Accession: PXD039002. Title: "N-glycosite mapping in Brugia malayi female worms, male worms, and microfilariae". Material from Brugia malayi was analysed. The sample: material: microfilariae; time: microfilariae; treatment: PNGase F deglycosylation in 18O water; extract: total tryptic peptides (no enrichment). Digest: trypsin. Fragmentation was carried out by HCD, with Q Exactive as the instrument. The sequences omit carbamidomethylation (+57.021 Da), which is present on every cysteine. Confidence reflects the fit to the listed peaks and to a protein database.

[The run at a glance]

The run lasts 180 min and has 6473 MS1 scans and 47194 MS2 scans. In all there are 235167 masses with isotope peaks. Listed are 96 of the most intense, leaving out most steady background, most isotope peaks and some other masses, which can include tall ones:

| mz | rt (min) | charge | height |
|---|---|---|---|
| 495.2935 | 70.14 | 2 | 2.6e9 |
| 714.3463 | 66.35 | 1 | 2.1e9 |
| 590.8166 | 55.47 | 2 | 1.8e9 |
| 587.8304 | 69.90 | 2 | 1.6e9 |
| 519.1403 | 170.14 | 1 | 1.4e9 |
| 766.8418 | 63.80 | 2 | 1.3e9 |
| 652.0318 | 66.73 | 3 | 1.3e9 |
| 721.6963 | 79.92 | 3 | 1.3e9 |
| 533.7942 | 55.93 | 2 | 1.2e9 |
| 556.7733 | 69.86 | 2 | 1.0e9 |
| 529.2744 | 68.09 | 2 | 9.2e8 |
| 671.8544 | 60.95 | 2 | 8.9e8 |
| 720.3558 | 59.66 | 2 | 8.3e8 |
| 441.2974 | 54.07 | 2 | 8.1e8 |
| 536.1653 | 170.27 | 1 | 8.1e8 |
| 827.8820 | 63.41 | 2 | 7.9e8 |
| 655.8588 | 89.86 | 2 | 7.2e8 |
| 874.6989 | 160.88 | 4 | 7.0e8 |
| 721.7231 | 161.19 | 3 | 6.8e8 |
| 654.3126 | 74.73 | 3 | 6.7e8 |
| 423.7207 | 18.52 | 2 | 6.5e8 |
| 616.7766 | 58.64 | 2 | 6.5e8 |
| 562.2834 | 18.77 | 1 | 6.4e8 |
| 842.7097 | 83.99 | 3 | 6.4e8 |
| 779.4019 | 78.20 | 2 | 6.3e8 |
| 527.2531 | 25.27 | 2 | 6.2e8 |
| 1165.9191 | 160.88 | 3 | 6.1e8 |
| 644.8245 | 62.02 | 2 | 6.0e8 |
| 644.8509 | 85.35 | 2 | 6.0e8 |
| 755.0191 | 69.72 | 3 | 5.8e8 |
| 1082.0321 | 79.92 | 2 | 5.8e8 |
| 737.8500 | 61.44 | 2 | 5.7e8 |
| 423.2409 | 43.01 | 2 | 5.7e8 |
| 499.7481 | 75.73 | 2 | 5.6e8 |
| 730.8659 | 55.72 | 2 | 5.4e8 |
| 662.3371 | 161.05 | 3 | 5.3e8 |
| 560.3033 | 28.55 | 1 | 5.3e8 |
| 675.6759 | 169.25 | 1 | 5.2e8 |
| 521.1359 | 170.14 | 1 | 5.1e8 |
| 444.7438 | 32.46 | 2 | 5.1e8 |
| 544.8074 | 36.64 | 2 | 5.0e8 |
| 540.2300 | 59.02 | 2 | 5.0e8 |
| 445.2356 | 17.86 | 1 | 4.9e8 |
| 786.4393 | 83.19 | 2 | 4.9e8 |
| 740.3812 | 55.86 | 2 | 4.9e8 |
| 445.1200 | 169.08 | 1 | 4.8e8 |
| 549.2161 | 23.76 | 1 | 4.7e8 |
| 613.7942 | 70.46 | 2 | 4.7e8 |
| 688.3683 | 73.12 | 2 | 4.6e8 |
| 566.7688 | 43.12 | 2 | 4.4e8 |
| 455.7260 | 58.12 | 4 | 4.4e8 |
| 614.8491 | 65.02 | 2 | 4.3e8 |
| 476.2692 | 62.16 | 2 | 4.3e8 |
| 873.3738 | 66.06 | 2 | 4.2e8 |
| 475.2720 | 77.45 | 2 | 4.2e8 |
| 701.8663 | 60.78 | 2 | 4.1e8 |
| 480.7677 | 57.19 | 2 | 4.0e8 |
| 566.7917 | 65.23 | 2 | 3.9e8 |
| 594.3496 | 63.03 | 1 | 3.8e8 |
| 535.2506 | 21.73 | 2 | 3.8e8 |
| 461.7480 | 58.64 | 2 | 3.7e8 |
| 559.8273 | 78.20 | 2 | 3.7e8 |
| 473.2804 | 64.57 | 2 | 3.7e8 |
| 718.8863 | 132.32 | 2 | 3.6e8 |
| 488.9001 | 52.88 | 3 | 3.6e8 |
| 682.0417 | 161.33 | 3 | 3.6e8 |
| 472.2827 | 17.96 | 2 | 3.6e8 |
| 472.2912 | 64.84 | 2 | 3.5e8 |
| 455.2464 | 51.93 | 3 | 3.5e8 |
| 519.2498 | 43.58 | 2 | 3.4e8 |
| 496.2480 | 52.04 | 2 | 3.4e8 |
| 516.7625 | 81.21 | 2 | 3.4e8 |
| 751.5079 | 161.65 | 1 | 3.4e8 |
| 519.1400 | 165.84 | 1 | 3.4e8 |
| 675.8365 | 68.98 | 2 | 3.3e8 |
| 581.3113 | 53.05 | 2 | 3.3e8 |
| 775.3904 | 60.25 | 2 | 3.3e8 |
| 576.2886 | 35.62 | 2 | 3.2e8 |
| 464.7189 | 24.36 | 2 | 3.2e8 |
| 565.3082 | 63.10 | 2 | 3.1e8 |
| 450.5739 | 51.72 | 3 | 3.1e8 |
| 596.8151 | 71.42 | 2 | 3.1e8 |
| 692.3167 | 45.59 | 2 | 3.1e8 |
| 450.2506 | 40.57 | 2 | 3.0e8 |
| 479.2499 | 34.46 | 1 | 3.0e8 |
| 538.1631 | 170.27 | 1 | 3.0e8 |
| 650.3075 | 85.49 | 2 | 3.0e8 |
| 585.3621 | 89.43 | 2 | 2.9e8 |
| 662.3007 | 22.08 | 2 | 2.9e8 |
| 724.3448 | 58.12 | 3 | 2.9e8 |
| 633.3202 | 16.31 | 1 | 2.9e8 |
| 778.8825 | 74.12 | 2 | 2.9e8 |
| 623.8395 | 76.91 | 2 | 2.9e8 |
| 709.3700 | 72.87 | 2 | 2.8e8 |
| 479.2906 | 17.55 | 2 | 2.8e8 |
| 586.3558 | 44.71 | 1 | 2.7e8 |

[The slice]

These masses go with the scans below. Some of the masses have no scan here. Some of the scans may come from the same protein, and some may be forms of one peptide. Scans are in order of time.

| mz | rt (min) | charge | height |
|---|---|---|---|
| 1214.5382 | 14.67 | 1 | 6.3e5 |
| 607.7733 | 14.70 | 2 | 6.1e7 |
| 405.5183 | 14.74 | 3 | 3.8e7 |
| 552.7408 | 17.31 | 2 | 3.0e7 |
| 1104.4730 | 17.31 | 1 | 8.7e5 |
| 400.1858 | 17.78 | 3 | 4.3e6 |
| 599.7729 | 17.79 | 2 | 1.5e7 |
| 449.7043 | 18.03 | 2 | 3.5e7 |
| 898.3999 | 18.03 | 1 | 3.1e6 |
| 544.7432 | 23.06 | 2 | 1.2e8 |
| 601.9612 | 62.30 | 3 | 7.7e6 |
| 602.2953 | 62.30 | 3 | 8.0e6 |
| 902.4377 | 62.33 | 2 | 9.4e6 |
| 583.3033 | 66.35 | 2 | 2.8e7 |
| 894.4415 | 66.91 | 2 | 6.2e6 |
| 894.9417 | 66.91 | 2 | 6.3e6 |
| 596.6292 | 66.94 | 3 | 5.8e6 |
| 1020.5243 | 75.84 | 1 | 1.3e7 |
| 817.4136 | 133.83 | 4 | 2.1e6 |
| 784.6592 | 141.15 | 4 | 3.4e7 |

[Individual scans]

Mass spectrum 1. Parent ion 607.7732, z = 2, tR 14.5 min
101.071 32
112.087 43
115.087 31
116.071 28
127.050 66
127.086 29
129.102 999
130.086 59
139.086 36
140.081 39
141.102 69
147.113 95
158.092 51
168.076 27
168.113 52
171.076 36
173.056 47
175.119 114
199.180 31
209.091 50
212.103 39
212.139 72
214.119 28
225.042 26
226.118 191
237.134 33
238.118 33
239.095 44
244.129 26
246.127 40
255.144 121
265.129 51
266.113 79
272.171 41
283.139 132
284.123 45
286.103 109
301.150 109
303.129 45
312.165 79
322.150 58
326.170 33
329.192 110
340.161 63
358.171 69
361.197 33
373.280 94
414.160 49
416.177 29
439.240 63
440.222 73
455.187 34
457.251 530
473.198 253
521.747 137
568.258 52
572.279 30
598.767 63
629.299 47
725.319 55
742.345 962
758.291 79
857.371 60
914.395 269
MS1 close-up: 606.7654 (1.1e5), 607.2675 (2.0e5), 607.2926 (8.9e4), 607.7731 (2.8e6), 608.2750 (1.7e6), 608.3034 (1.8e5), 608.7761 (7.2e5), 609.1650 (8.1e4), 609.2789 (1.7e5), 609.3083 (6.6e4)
Fragment matches: {"742.345": "y7", "457.251": "y4", "914.395": "y9", "473.198": "b5", "521.747": "y10²⁺", "283.139": "b3-H2O", "255.144": "y2-NH3", "175.119": "y1", "329.192": "y3", "286.103": "internal GDP(ox)", "301.150": "b3", "312.165": "y3-NH3", "758.291": "b8", "440.222": "y4-NH3", "358.171": "b4", "439.240": "y4-H2O", "340.161": "b4-H2O", "598.767": "p-H2O²⁺", "857.371": "y8", "725.319": "y7-NH3", "158.092": "y1-NH3", "414.160": "internal P(ox)GDQ", "173.056": "b2", "629.299": "y6", "284.123": "b3-NH3", "112.087": "imm R-NH3", "272.171": "y2", "171.076": "internal P(ox)G", "455.187": "b5-H2O", "101.071": "imm Q", "572.279": "y5", "416.177": "internal DKGD", "244.129": "internal DK"}
Suggested sequence: GDKGDP(ox)GDQGPR
Match probability: 90%
Protein: Bm7758 (Bm7758, A0A1I9GC31)

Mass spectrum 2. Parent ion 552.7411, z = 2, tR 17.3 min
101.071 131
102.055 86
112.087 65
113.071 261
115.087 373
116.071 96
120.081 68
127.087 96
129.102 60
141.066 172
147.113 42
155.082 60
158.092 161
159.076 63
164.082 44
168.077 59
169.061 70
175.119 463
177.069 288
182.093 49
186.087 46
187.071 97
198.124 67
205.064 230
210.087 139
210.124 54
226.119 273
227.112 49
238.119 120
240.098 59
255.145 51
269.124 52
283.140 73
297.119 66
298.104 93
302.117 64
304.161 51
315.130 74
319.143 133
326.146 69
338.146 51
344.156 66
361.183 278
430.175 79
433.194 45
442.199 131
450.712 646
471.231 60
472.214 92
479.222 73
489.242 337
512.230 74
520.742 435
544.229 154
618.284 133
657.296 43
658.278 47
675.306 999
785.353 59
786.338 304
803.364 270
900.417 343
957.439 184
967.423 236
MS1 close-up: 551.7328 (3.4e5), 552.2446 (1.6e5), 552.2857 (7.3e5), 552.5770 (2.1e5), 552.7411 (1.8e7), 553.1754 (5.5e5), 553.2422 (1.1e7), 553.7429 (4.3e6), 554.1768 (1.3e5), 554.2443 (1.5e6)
Fragment matches: {"675.306": "y6", "450.712": "y8²⁺", "175.119": "y1", "520.742": "p-CH4SO²⁺", "900.417": "y8", "489.242": "y4", "786.338": "y7-NH3", "177.069": "a2", "361.183": "y3", "226.119": "internal PQ", "803.364": "y7", "205.064": "b2", "957.439": "y9", "141.066": "b2-CH4SO", "158.092": "y1-NH3", "544.229": "p-NH3²⁺", "618.284": "y5", "442.199": "y8-NH3²⁺", "101.071": "imm Q", "238.119": "b3-CH4SO", "187.071": "internal GE", "127.087": "internal GP-CO", "472.214": "y4-NH3", "102.055": "imm E", "430.175": "b4", "315.130": "internal QGE", "283.140": "internal GPQ", "479.222": "y9²⁺", "169.061": "internal GE-H2O", "198.124": "internal PQ-CO", "297.119": "internal QGE-H2O", "344.156": "y3-NH3", "112.087": "imm R-NH3", "302.117": "b3", "159.076": "internal GE-CO", "155.082": "internal GP", "471.231": "y4-H2O", "785.353": "y7-H2O", "304.161": "y2", "658.278": "y6-NH3", "186.087": "internal QG", "657.296": "y6-H2O"}
Suggested sequence: M(ox)GPQGEQGER
Match probability: 99%
Protein: Bm7758 (Bm7758, A0A1I9GC31)

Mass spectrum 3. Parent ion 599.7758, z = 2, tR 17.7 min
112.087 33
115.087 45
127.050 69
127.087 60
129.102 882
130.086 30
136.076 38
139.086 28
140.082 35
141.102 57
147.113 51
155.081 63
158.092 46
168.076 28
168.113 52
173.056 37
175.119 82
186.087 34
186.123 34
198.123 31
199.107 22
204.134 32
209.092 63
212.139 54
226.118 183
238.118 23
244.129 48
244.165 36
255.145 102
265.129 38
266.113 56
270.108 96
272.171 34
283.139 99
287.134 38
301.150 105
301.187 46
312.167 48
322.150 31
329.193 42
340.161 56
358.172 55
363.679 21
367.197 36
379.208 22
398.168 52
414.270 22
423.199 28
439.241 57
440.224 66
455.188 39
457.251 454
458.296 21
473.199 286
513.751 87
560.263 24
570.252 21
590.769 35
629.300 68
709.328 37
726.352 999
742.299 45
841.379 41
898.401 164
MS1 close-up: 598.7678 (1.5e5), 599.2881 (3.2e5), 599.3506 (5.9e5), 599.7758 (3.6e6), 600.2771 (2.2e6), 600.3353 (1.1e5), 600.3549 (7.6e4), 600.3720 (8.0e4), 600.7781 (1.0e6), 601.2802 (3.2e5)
Compared with scan 1, this peptide measures about 15.99 Da lighter. The peaks in common include scan 1's b3, b4, b5, y1, y2, y3, y4 and y6. Shifted by that mass, divided by the ion's charge: scan 1's b8 to 742.299, y7 to 726.352, y8 to 841.379, y9 to 898.401, y10²⁺ to 513.751.
Fragment matches: {"726.352": "y7", "457.251": "y4", "473.199": "b5", "898.401": "y9", "301.150": "b3", "255.145": "y2-NH3", "283.139": "b3-H2O", "270.108": "internal GDP", "513.751": "y10²⁺", "175.119": "y1", "629.300": "y6", "440.224": "y4-NH3", "155.081": "internal PG", "127.087": "internal PG-CO", "439.241": "y4-H2O", "340.161": "b4-H2O", "358.172": "b4", "398.168": "internal PGDQ", "244.129": "internal DK", "312.167": "y3-NH3", "158.092": "y1-NH3", "742.299": "b8", "329.193": "y3", "841.379": "y8", "455.188": "b5-H2O", "709.328": "y7-NH3", "173.056": "b2", "590.769": "p-H2O²⁺", "186.087": "internal QG", "272.171": "y2", "186.123": "internal KG", "112.087": "imm R-NH3", "363.679": "y7²⁺", "570.252": "b6"}
Suggested sequence: GDKGDPGDQGPR
Match probability: 99%
Protein: Bm7758 (Bm7758, A0A1I9GC31)

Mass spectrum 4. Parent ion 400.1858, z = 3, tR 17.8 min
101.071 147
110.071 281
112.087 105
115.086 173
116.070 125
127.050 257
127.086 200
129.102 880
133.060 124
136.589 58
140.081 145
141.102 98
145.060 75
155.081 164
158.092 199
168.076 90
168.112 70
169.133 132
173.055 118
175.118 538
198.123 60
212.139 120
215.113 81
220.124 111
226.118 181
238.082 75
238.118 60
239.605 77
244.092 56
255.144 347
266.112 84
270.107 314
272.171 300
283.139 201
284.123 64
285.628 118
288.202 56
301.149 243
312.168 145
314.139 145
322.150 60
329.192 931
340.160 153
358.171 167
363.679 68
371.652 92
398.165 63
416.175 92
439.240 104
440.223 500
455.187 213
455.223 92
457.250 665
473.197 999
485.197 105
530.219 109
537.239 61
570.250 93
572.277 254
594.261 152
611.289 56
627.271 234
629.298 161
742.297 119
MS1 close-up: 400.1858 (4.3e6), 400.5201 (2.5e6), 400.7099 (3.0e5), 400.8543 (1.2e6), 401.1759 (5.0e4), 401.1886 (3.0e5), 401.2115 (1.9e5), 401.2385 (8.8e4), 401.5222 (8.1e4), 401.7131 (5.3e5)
The same neutral mass as scan 3, at another charge and at about the same time. Recurring here: scan 3's b6, b8, y1, y2, y3, y4, y6 and y7²⁺.
Fragment matches: {"473.197": "b5", "329.192": "y3", "457.250": "y4", "175.118": "y1", "440.223": "y4-NH3", "255.144": "y2-NH3", "270.107": "internal GDP", "272.171": "y2", "572.277": "y5", "301.149": "b3", "627.271": "b7", "455.187": "b5-H2O", "283.139": "b3-H2O", "127.086": "internal PG-CO", "158.092": "y1-NH3", "358.171": "b4", "155.081": "internal PG", "629.298": "y6", "340.160": "b4-H2O", "101.071": "imm Q", "314.139": "b7²⁺", "312.168": "y3-NH3", "742.297": "b8", "285.628": "b6²⁺", "173.055": "b2", "112.087": "imm R-NH3", "439.240": "y4-H2O", "570.250": "b6", "371.652": "b8²⁺", "416.175": "internal DKGD", "145.060": "a2", "363.679": "y7²⁺", "284.123": "b3-NH3", "398.165": "internal PGDQ", "136.589": "y2²⁺", "244.092": "internal DQ", "611.289": "y6-H2O"}
Suggested sequence: GDKGDPGDQGPR
Match probability: 99%
Protein: Bm7758 (Bm7758, A0A1I9GC31)

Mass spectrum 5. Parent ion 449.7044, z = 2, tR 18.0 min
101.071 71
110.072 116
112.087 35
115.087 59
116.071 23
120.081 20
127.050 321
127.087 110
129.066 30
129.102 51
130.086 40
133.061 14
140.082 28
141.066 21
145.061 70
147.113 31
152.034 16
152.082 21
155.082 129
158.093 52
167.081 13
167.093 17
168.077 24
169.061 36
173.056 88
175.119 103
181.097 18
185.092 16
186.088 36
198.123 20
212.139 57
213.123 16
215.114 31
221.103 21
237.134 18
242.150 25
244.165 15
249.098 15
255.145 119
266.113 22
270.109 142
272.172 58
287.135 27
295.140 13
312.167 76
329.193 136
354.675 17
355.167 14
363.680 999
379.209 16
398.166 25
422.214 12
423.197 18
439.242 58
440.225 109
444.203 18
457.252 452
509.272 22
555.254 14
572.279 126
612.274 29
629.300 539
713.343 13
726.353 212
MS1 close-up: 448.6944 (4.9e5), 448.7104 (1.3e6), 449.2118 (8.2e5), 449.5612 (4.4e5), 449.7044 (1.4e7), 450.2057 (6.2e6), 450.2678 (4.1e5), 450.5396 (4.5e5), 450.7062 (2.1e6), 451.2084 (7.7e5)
Compared with scan 4, this peptide measures about 300.14 Da lighter. Shared peaks include scan 4's b2, y1, y2, y3, y4, y5, y6 and y7²⁺. Shifted by that mass: that scan's b6 to 270.109 (b3 here).
Fragment matches: {"363.680": "y7²⁺", "629.300": "y6", "457.252": "y4", "726.353": "y7", "270.109": "b3", "329.193": "y3", "155.082": "internal PG", "572.279": "y5", "255.145": "y2-NH3", "127.087": "internal PG-CO", "440.225": "y4-NH3", "175.119": "y1", "173.056": "b2", "312.167": "y3-NH3", "101.071": "imm Q", "145.061": "a2", "439.242": "y4-H2O", "272.172": "y2", "158.093": "y1-NH3", "186.088": "internal QG", "112.087": "imm R-NH3", "612.274": "y6-NH3", "398.166": "internal PGDQ", "354.675": "y7-H2O²⁺", "555.254": "y5-NH3", "355.167": "y7-NH3²⁺"}
Suggested sequence: GDPGDQGPR
Match probability: 99%
Protein: Bm7758 (Bm7758, A0A1I9GC31)

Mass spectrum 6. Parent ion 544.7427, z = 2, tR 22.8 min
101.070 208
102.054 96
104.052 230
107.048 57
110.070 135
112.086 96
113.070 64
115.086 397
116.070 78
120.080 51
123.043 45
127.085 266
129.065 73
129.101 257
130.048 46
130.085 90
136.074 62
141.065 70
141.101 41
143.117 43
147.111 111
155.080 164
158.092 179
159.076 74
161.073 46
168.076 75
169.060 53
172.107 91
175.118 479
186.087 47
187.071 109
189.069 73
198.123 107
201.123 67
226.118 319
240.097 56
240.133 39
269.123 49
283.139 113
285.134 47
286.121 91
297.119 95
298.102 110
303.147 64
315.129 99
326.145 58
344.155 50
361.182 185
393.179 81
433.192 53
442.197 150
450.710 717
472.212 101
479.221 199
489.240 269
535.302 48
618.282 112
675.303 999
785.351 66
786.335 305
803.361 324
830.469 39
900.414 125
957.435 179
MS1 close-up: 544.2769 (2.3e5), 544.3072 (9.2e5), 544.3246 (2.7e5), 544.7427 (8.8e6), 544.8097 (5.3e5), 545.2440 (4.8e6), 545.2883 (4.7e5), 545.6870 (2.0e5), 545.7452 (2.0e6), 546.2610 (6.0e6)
Relative to scan 2, this peptide measures about 16.00 Da lighter. Shared peaks include scan 2's y4, y5, y6, y7, y8, y8²⁺, y9 and y9²⁺. Shifted by that mass: that scan's b2 to 189.069, b3 to 286.121.
Fragment matches: {"675.303": "y6", "450.710": "y8²⁺", "175.118": "y1", "803.361": "y7", "226.118": "internal PQ", "786.335": "y7-NH3", "489.240": "y4", "127.085": "internal GP-CO", "104.052": "imm M", "101.070": "imm Q", "479.221": "y9²⁺", "361.182": "y3", "957.435": "y9", "158.092": "y1-NH3", "155.080": "internal GP", "442.197": "y8-NH3²⁺", "900.414": "y8", "283.139": "internal GPQ", "618.282": "y5", "187.071": "internal GE", "198.123": "internal PQ-CO", "472.212": "y4-NH3", "315.129": "internal QGE", "112.086": "imm R-NH3", "102.054": "imm E", "297.119": "internal QGE-H2O", "286.121": "b3", "393.179": "y7-H2O²⁺", "159.076": "internal GE-CO", "189.069": "b2", "785.351": "y7-H2O", "169.060": "internal GE-H2O", "344.155": "y3-NH3", "186.087": "internal QG", "161.073": "a2"}
Suggested sequence: MGPQGEQGER
Match probability: 99%
Protein: Bm7758 (Bm7758, A0A1I9GC31)

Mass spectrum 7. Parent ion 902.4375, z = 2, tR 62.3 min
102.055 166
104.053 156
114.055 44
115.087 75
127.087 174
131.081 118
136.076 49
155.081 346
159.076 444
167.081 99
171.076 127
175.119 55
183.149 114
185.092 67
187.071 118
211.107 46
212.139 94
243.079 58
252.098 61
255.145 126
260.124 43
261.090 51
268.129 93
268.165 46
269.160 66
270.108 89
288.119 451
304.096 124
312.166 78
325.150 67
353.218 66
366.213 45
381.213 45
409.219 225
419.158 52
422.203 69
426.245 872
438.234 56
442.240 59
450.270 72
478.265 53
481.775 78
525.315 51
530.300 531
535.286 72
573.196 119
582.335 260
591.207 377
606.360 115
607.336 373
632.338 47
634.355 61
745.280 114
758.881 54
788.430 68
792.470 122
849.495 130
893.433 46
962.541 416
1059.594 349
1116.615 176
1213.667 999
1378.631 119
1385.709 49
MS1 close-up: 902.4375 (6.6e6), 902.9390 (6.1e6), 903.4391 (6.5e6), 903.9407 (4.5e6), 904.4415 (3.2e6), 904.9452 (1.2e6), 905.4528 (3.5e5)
Fragment matches: {"1213.667": "y13", "426.245": "y4", "530.300": "y11²⁺", "288.119": "b3", "159.076": "b2", "962.541": "y10", "591.207": "b6", "607.336": "y13²⁺", "1059.594": "y11", "155.081": "internal PG", "582.335": "y6", "409.219": "y4-NH3", "1116.615": "y12", "127.087": "internal PG-CO", "102.055": "imm E", "104.053": "imm M", "849.495": "y9", "171.076": "internal P(ox)G", "255.145": "y2-NH3", "304.096": "internal MGD", "792.470": "y8", "573.196": "b6-H2O", "1378.631": "b15", "131.081": "a2", "187.071": "internal GE", "745.280": "b8", "268.129": "internal GPP(ox)", "270.108": "b3-H2O", "481.775": "y10²⁺", "312.166": "y3-NH3", "535.286": "internal PP(ox)GPIG", "422.203": "internal PGPP(ox)G", "325.150": "internal GPP(ox)G", "243.079": "internal EM-H2O", "438.234": "internal P(ox)GPIG", "175.119": "y1", "758.881": "y16²⁺", "478.265": "internal PP(ox)GPI", "419.158": "b4", "261.090": "internal EM", "525.315": "y5", "1385.709": "y15", "893.433": "p-H2O²⁺", "268.165": "internal GPI", "211.107": "internal PP(ox)", "381.213": "internal P(ox)GPI", "260.124": "a3"}
Suggested sequence: TGEMGDPGPP(ox)GPIGVPGPR
Match probability: 99%
Protein: Bm7758 (Bm7758, A0A1I9GC31)

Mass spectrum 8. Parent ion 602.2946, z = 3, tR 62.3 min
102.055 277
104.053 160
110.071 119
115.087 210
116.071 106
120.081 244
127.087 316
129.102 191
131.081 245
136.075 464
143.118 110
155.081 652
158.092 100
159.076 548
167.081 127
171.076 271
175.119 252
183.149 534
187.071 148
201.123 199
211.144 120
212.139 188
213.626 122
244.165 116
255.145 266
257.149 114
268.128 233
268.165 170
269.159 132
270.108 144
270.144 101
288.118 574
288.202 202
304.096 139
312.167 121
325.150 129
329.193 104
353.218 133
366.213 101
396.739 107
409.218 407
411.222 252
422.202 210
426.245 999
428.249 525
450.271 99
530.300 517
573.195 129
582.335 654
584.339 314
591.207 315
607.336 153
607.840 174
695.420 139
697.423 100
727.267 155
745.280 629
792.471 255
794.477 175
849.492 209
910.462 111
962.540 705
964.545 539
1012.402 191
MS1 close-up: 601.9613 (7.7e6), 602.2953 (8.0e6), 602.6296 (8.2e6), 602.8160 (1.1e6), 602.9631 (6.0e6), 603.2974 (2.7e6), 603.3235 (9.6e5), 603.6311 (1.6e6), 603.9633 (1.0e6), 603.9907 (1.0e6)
Fragment matches: {"426.245": "y4", "962.540": "y10", "582.335": "y6", "155.081": "internal PG", "745.280": "b8", "288.118": "b3", "159.076": "b2", "183.149": "internal PI-CO", "530.300": "y11²⁺", "409.218": "y4-NH3", "127.087": "internal PG-CO", "591.207": "b6", "102.055": "imm E", "171.076": "internal P(ox)G", "255.145": "y2-NH3", "792.471": "y8", "175.119": "y1", "131.081": "a2", "268.128": "internal GPP(ox)", "422.202": "internal PGPP(ox)G", "849.492": "y9", "1012.402": "b11", "607.840": "y13²⁺+i", "268.165": "internal GPI", "104.053": "imm M", "727.267": "b8-H2O", "607.336": "y13²⁺", "187.071": "internal GE", "270.108": "b3-H2O", "695.420": "y7", "304.096": "internal MGD", "573.195": "b6-H2O", "325.150": "internal GPP(ox)G", "213.626": "y4²⁺", "312.167": "y3-NH3", "211.144": "internal PI", "396.739": "y8²⁺", "329.193": "y3", "158.092": "y1-NH3"}
Suggested sequence: TGEMGDPGPP(ox)GPIGVPGPR at M+1
Match probability: 99%
Protein: Bm7758 (Bm7758, A0A1I9GC31)

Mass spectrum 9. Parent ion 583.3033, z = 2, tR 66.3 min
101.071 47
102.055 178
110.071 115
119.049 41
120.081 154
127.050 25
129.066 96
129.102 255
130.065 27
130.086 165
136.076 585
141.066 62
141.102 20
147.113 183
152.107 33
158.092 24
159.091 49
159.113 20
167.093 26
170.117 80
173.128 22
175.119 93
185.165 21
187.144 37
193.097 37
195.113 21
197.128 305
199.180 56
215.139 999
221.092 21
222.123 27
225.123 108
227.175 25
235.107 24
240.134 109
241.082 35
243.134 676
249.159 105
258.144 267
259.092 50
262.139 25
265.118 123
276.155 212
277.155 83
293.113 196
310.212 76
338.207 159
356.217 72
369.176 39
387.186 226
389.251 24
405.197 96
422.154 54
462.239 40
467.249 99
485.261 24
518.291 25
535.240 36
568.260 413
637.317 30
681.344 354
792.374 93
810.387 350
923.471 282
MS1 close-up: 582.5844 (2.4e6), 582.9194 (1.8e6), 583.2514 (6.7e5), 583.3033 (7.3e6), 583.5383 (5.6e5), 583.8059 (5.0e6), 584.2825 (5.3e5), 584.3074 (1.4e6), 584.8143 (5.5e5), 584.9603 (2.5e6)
Fragment matches: {"215.139": "a2", "243.134": "b2", "136.076": "imm Y", "568.260": "y4", "681.344": "y5", "810.387": "y6", "923.471": "y7", "258.144": "y2-H2O", "129.102": "y1-H2O", "387.186": "y3-H2O", "276.155": "y2", "293.113": "internal YE", "147.113": "y1", "102.055": "a1", "130.086": "y1-NH3", "338.207": "b3-H2O", "265.118": "internal YE-CO", "225.123": "b2-H2O", "249.159": "internal IY-CO", "467.249": "b4-H2O", "405.197": "y3", "792.374": "y6-H2O", "277.155": "internal IY", "356.217": "b3", "199.180": "internal LL-CO", "422.154": "internal YEE", "259.092": "internal EE", "462.239": "y7²⁺", "535.240": "internal EIYE", "241.082": "internal EE-H2O", "227.175": "internal LL", "485.261": "b4"}
Suggested sequence: ELLEIYEEK
Match probability: 99%
Protein: long-chain-fatty-acid--CoA ligase (Bma-acs-4.1, A0A4E9F6P6)

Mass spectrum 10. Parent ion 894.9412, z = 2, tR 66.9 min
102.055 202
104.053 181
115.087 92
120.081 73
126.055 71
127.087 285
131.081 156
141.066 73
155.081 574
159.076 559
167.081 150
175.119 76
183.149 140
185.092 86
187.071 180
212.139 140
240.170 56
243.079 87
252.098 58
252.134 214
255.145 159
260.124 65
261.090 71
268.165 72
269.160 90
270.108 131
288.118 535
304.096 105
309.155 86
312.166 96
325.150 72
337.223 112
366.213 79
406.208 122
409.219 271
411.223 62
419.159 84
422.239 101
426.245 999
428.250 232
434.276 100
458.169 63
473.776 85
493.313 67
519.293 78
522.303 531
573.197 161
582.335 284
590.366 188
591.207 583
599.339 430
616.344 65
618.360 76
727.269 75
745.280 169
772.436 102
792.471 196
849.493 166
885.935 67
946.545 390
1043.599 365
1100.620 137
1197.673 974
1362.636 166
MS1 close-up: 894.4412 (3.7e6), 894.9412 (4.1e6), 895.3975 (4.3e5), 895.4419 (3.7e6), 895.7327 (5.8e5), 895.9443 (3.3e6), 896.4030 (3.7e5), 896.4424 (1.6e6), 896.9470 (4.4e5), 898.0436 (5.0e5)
Fragment matches: {"426.245": "y4", "1197.673": "y13", "591.207": "b6", "155.081": "internal PG", "159.076": "b2", "288.118": "b3", "522.303": "y11²⁺", "599.339": "y13²⁺", "946.545": "y10", "1043.599": "y11", "127.087": "internal PG-CO", "582.335": "y6", "409.219": "y4-NH3", "252.134": "internal PGP", "102.055": "imm E", "792.471": "y8", "104.053": "imm M", "187.071": "internal GE", "745.280": "b8", "849.493": "y9", "1362.636": "b15", "573.197": "b6-H2O", "255.145": "y2-NH3", "131.081": "a2", "1100.620": "y12", "270.108": "b3-H2O", "406.208": "internal PGPPG", "304.096": "internal MGD", "422.239": "internal PGPIG", "312.166": "y3-NH3", "243.079": "internal EM-H2O", "309.155": "internal GPPG", "473.776": "y10²⁺", "419.159": "b4", "519.293": "internal PPGPIG", "175.119": "y1", "727.269": "b8-H2O", "141.066": "b2-H2O", "268.165": "internal GPI", "261.090": "internal EM", "260.124": "a3", "458.169": "b5-H2O"}
Suggested sequence: TGEMGDPGPPGPIGVPGPR at M+1
Match probability: 99%
Protein: Bm7758 (Bm7758, A0A1I9GC31)

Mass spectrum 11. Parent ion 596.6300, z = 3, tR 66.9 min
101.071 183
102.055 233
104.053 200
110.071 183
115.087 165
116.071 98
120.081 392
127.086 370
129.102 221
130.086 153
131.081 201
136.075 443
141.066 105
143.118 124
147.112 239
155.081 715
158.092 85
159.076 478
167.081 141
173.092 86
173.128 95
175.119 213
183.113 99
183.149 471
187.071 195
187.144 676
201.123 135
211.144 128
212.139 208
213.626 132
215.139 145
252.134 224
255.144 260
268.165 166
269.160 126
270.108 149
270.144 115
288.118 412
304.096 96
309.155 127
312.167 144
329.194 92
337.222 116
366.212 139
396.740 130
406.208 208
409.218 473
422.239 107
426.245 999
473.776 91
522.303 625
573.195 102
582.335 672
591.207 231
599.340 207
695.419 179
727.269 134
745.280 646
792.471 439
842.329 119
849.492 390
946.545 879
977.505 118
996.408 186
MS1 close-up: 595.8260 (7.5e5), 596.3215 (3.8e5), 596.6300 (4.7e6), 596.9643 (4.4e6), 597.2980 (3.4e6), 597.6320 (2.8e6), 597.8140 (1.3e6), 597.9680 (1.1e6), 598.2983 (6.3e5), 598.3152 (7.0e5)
Compared with scan 7, this peptide measures about 15.99 Da lighter. The peaks in common include that scan's b3, b6, b8, y1, y4, y6, y8 and y9. Shifted by that mass, divided by the ion's charge: that scan's y10 to 946.545, y10²⁺ to 473.776, y11²⁺ to 522.303, y13²⁺ to 599.340.
Fragment matches: {"426.245": "y4", "946.545": "y10", "155.081": "internal PG", "582.335": "y6", "745.280": "b8", "522.303": "y11²⁺", "159.076": "b2", "409.218": "y4-NH3", "183.149": "internal PI-CO", "792.471": "y8", "288.118": "b3", "849.492": "y9", "127.086": "internal PG-CO", "255.144": "y2-NH3", "102.055": "imm E", "591.207": "b6", "252.134": "internal PGP", "175.119": "y1", "406.208": "internal PGPPG", "599.340": "y13²⁺", "131.081": "a2", "104.053": "imm M", "187.071": "internal GE", "996.408": "b11", "695.419": "y7", "268.165": "internal GPI", "270.108": "b3-H2O", "312.167": "y3-NH3", "727.269": "b8-H2O", "213.626": "y4²⁺", "396.740": "y8²⁺", "211.144": "internal PI", "309.155": "internal GPPG", "842.329": "b9", "422.239": "internal PGPIG", "141.066": "b2-H2O", "573.195": "b6-H2O", "304.096": "internal MGD", "329.194": "y3", "473.776": "y10²⁺", "158.092": "y1-NH3"}
Suggested sequence: TGEMGDPGPPGPIGVPGPR
Match probability: 99%
Protein: Bm7758 (Bm7758, A0A1I9GC31)

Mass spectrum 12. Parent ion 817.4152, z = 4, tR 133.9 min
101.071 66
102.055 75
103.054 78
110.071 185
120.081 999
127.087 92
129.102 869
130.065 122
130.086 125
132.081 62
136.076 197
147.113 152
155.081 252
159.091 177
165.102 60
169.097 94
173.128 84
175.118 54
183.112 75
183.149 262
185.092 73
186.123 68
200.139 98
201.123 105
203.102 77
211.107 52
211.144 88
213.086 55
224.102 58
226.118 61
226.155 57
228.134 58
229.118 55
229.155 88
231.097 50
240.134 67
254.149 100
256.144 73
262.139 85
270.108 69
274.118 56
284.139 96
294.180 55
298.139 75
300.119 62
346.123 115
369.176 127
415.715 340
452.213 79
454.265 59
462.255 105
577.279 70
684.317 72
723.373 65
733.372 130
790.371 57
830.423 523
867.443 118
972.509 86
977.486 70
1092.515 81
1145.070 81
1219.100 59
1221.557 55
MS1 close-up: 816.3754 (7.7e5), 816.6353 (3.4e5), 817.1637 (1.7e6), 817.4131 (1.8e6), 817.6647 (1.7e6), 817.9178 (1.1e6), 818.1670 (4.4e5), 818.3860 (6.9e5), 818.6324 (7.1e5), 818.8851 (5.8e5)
Fragment matches: {"120.081": "imm F", "129.102": "y1-H2O", "830.423": "y8", "415.715": "y8²⁺", "183.149": "internal PI-CO", "155.081": "internal GP", "159.091": "imm W", "147.113": "y1", "733.372": "y7", "369.176": "internal VDGP", "130.086": "y1-NH3", "867.443": "b16²⁺", "346.123": "internal TED", "201.123": "internal TV", "462.255": "y4", "254.149": "internal PGV", "200.139": "b2", "284.139": "internal PW", "127.087": "internal GP-CO", "211.144": "internal PI", "972.509": "b18²⁺", "262.139": "y2", "173.128": "internal TV-CO", "1092.515": "y10", "1145.070": "b21²⁺", "203.102": "internal TE-CO", "183.112": "b2-NH3", "102.055": "imm E", "256.144": "internal PW-CO", "185.092": "internal SP", "577.279": "y5", "977.486": "y9", "270.108": "internal DGP", "723.373": "b13-NH3²⁺", "300.119": "internal PDS", "454.265": "internal PIKD", "228.134": "internal IN", "226.155": "internal KP", "213.086": "internal DP", "1221.557": "y11", "231.097": "internal TE"}
Suggested sequence: AKPIKDPDSPWINVDGPLTEDFPGVDTVDK at M+1
Match probability: 90%
Protein: long-chain-fatty-acid--CoA ligase (Bma-acs-4.1, A0A4E9F6P6)

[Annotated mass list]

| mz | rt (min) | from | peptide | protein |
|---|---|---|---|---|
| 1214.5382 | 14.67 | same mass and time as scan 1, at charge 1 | GDKGDP(ox)GDQGPR | Bm7758 (A0A1I9GC31) |
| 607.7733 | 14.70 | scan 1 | GDKGDP(ox)GDQGPR | Bm7758 (A0A1I9GC31) |
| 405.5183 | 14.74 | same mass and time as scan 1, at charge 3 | GDKGDP(ox)GDQGPR | Bm7758 (A0A1I9GC31) |
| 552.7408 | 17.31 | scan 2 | M(ox)GPQGEQGER | Bm7758 (A0A1I9GC31) |
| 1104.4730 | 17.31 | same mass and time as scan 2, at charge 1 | M(ox)GPQGEQGER | Bm7758 (A0A1I9GC31) |
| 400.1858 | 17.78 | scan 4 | GDKGDPGDQGPR | Bm7758 (A0A1I9GC31) |
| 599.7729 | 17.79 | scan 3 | GDKGDPGDQGPR | Bm7758 (A0A1I9GC31) |
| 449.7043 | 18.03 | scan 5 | GDPGDQGPR | Bm7758 (A0A1I9GC31) |
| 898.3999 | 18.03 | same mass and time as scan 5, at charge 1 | GDPGDQGPR | Bm7758 (A0A1I9GC31) |
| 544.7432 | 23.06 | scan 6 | MGPQGEQGER | Bm7758 (A0A1I9GC31) |
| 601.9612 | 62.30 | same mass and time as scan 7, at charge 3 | TGEMGDPGPP(ox)GPIGVPGPR | Bm7758 (A0A1I9GC31) |
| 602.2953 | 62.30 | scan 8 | TGEMGDPGPP(ox)GPIGVPGPR at M+1 | Bm7758 (A0A1I9GC31) |
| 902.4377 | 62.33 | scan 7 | TGEMGDPGPP(ox)GPIGVPGPR | Bm7758 (A0A1I9GC31) |
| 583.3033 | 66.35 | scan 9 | ELLEIYEEK | Bma-acs-4.1 |
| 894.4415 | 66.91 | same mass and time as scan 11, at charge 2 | TGEMGDPGPPGPIGVPGPR | Bm7758 (A0A1I9GC31) |
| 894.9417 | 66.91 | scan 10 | TGEMGDPGPPGPIGVPGPR at M+1 | Bm7758 (A0A1I9GC31) |
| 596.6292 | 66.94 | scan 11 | TGEMGDPGPPGPIGVPGPR | Bm7758 (A0A1I9GC31) |
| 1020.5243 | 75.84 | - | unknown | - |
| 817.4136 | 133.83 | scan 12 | AKPIKDPDSPWINVDGPLTEDFPGVDTVDK at M+1 | Bma-acs-4.1 |
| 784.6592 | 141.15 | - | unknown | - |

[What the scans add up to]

- Scans 1, 2, 3, 4, 5, 6, 7, 8, 10 and 11: 4 peptides of Bm7758 (Bm7758, A0A1I9GC31). These scans cover residues 61-72, 75-93 and 96-105 of its 117 residues.
- Scans 9 and 12: 2 peptides of long-chain-fatty-acid--CoA ligase (Bma-acs-4.1, A0A4E9F6P6). These scans cover residues 73-102 and 121-129 of its 735 residues.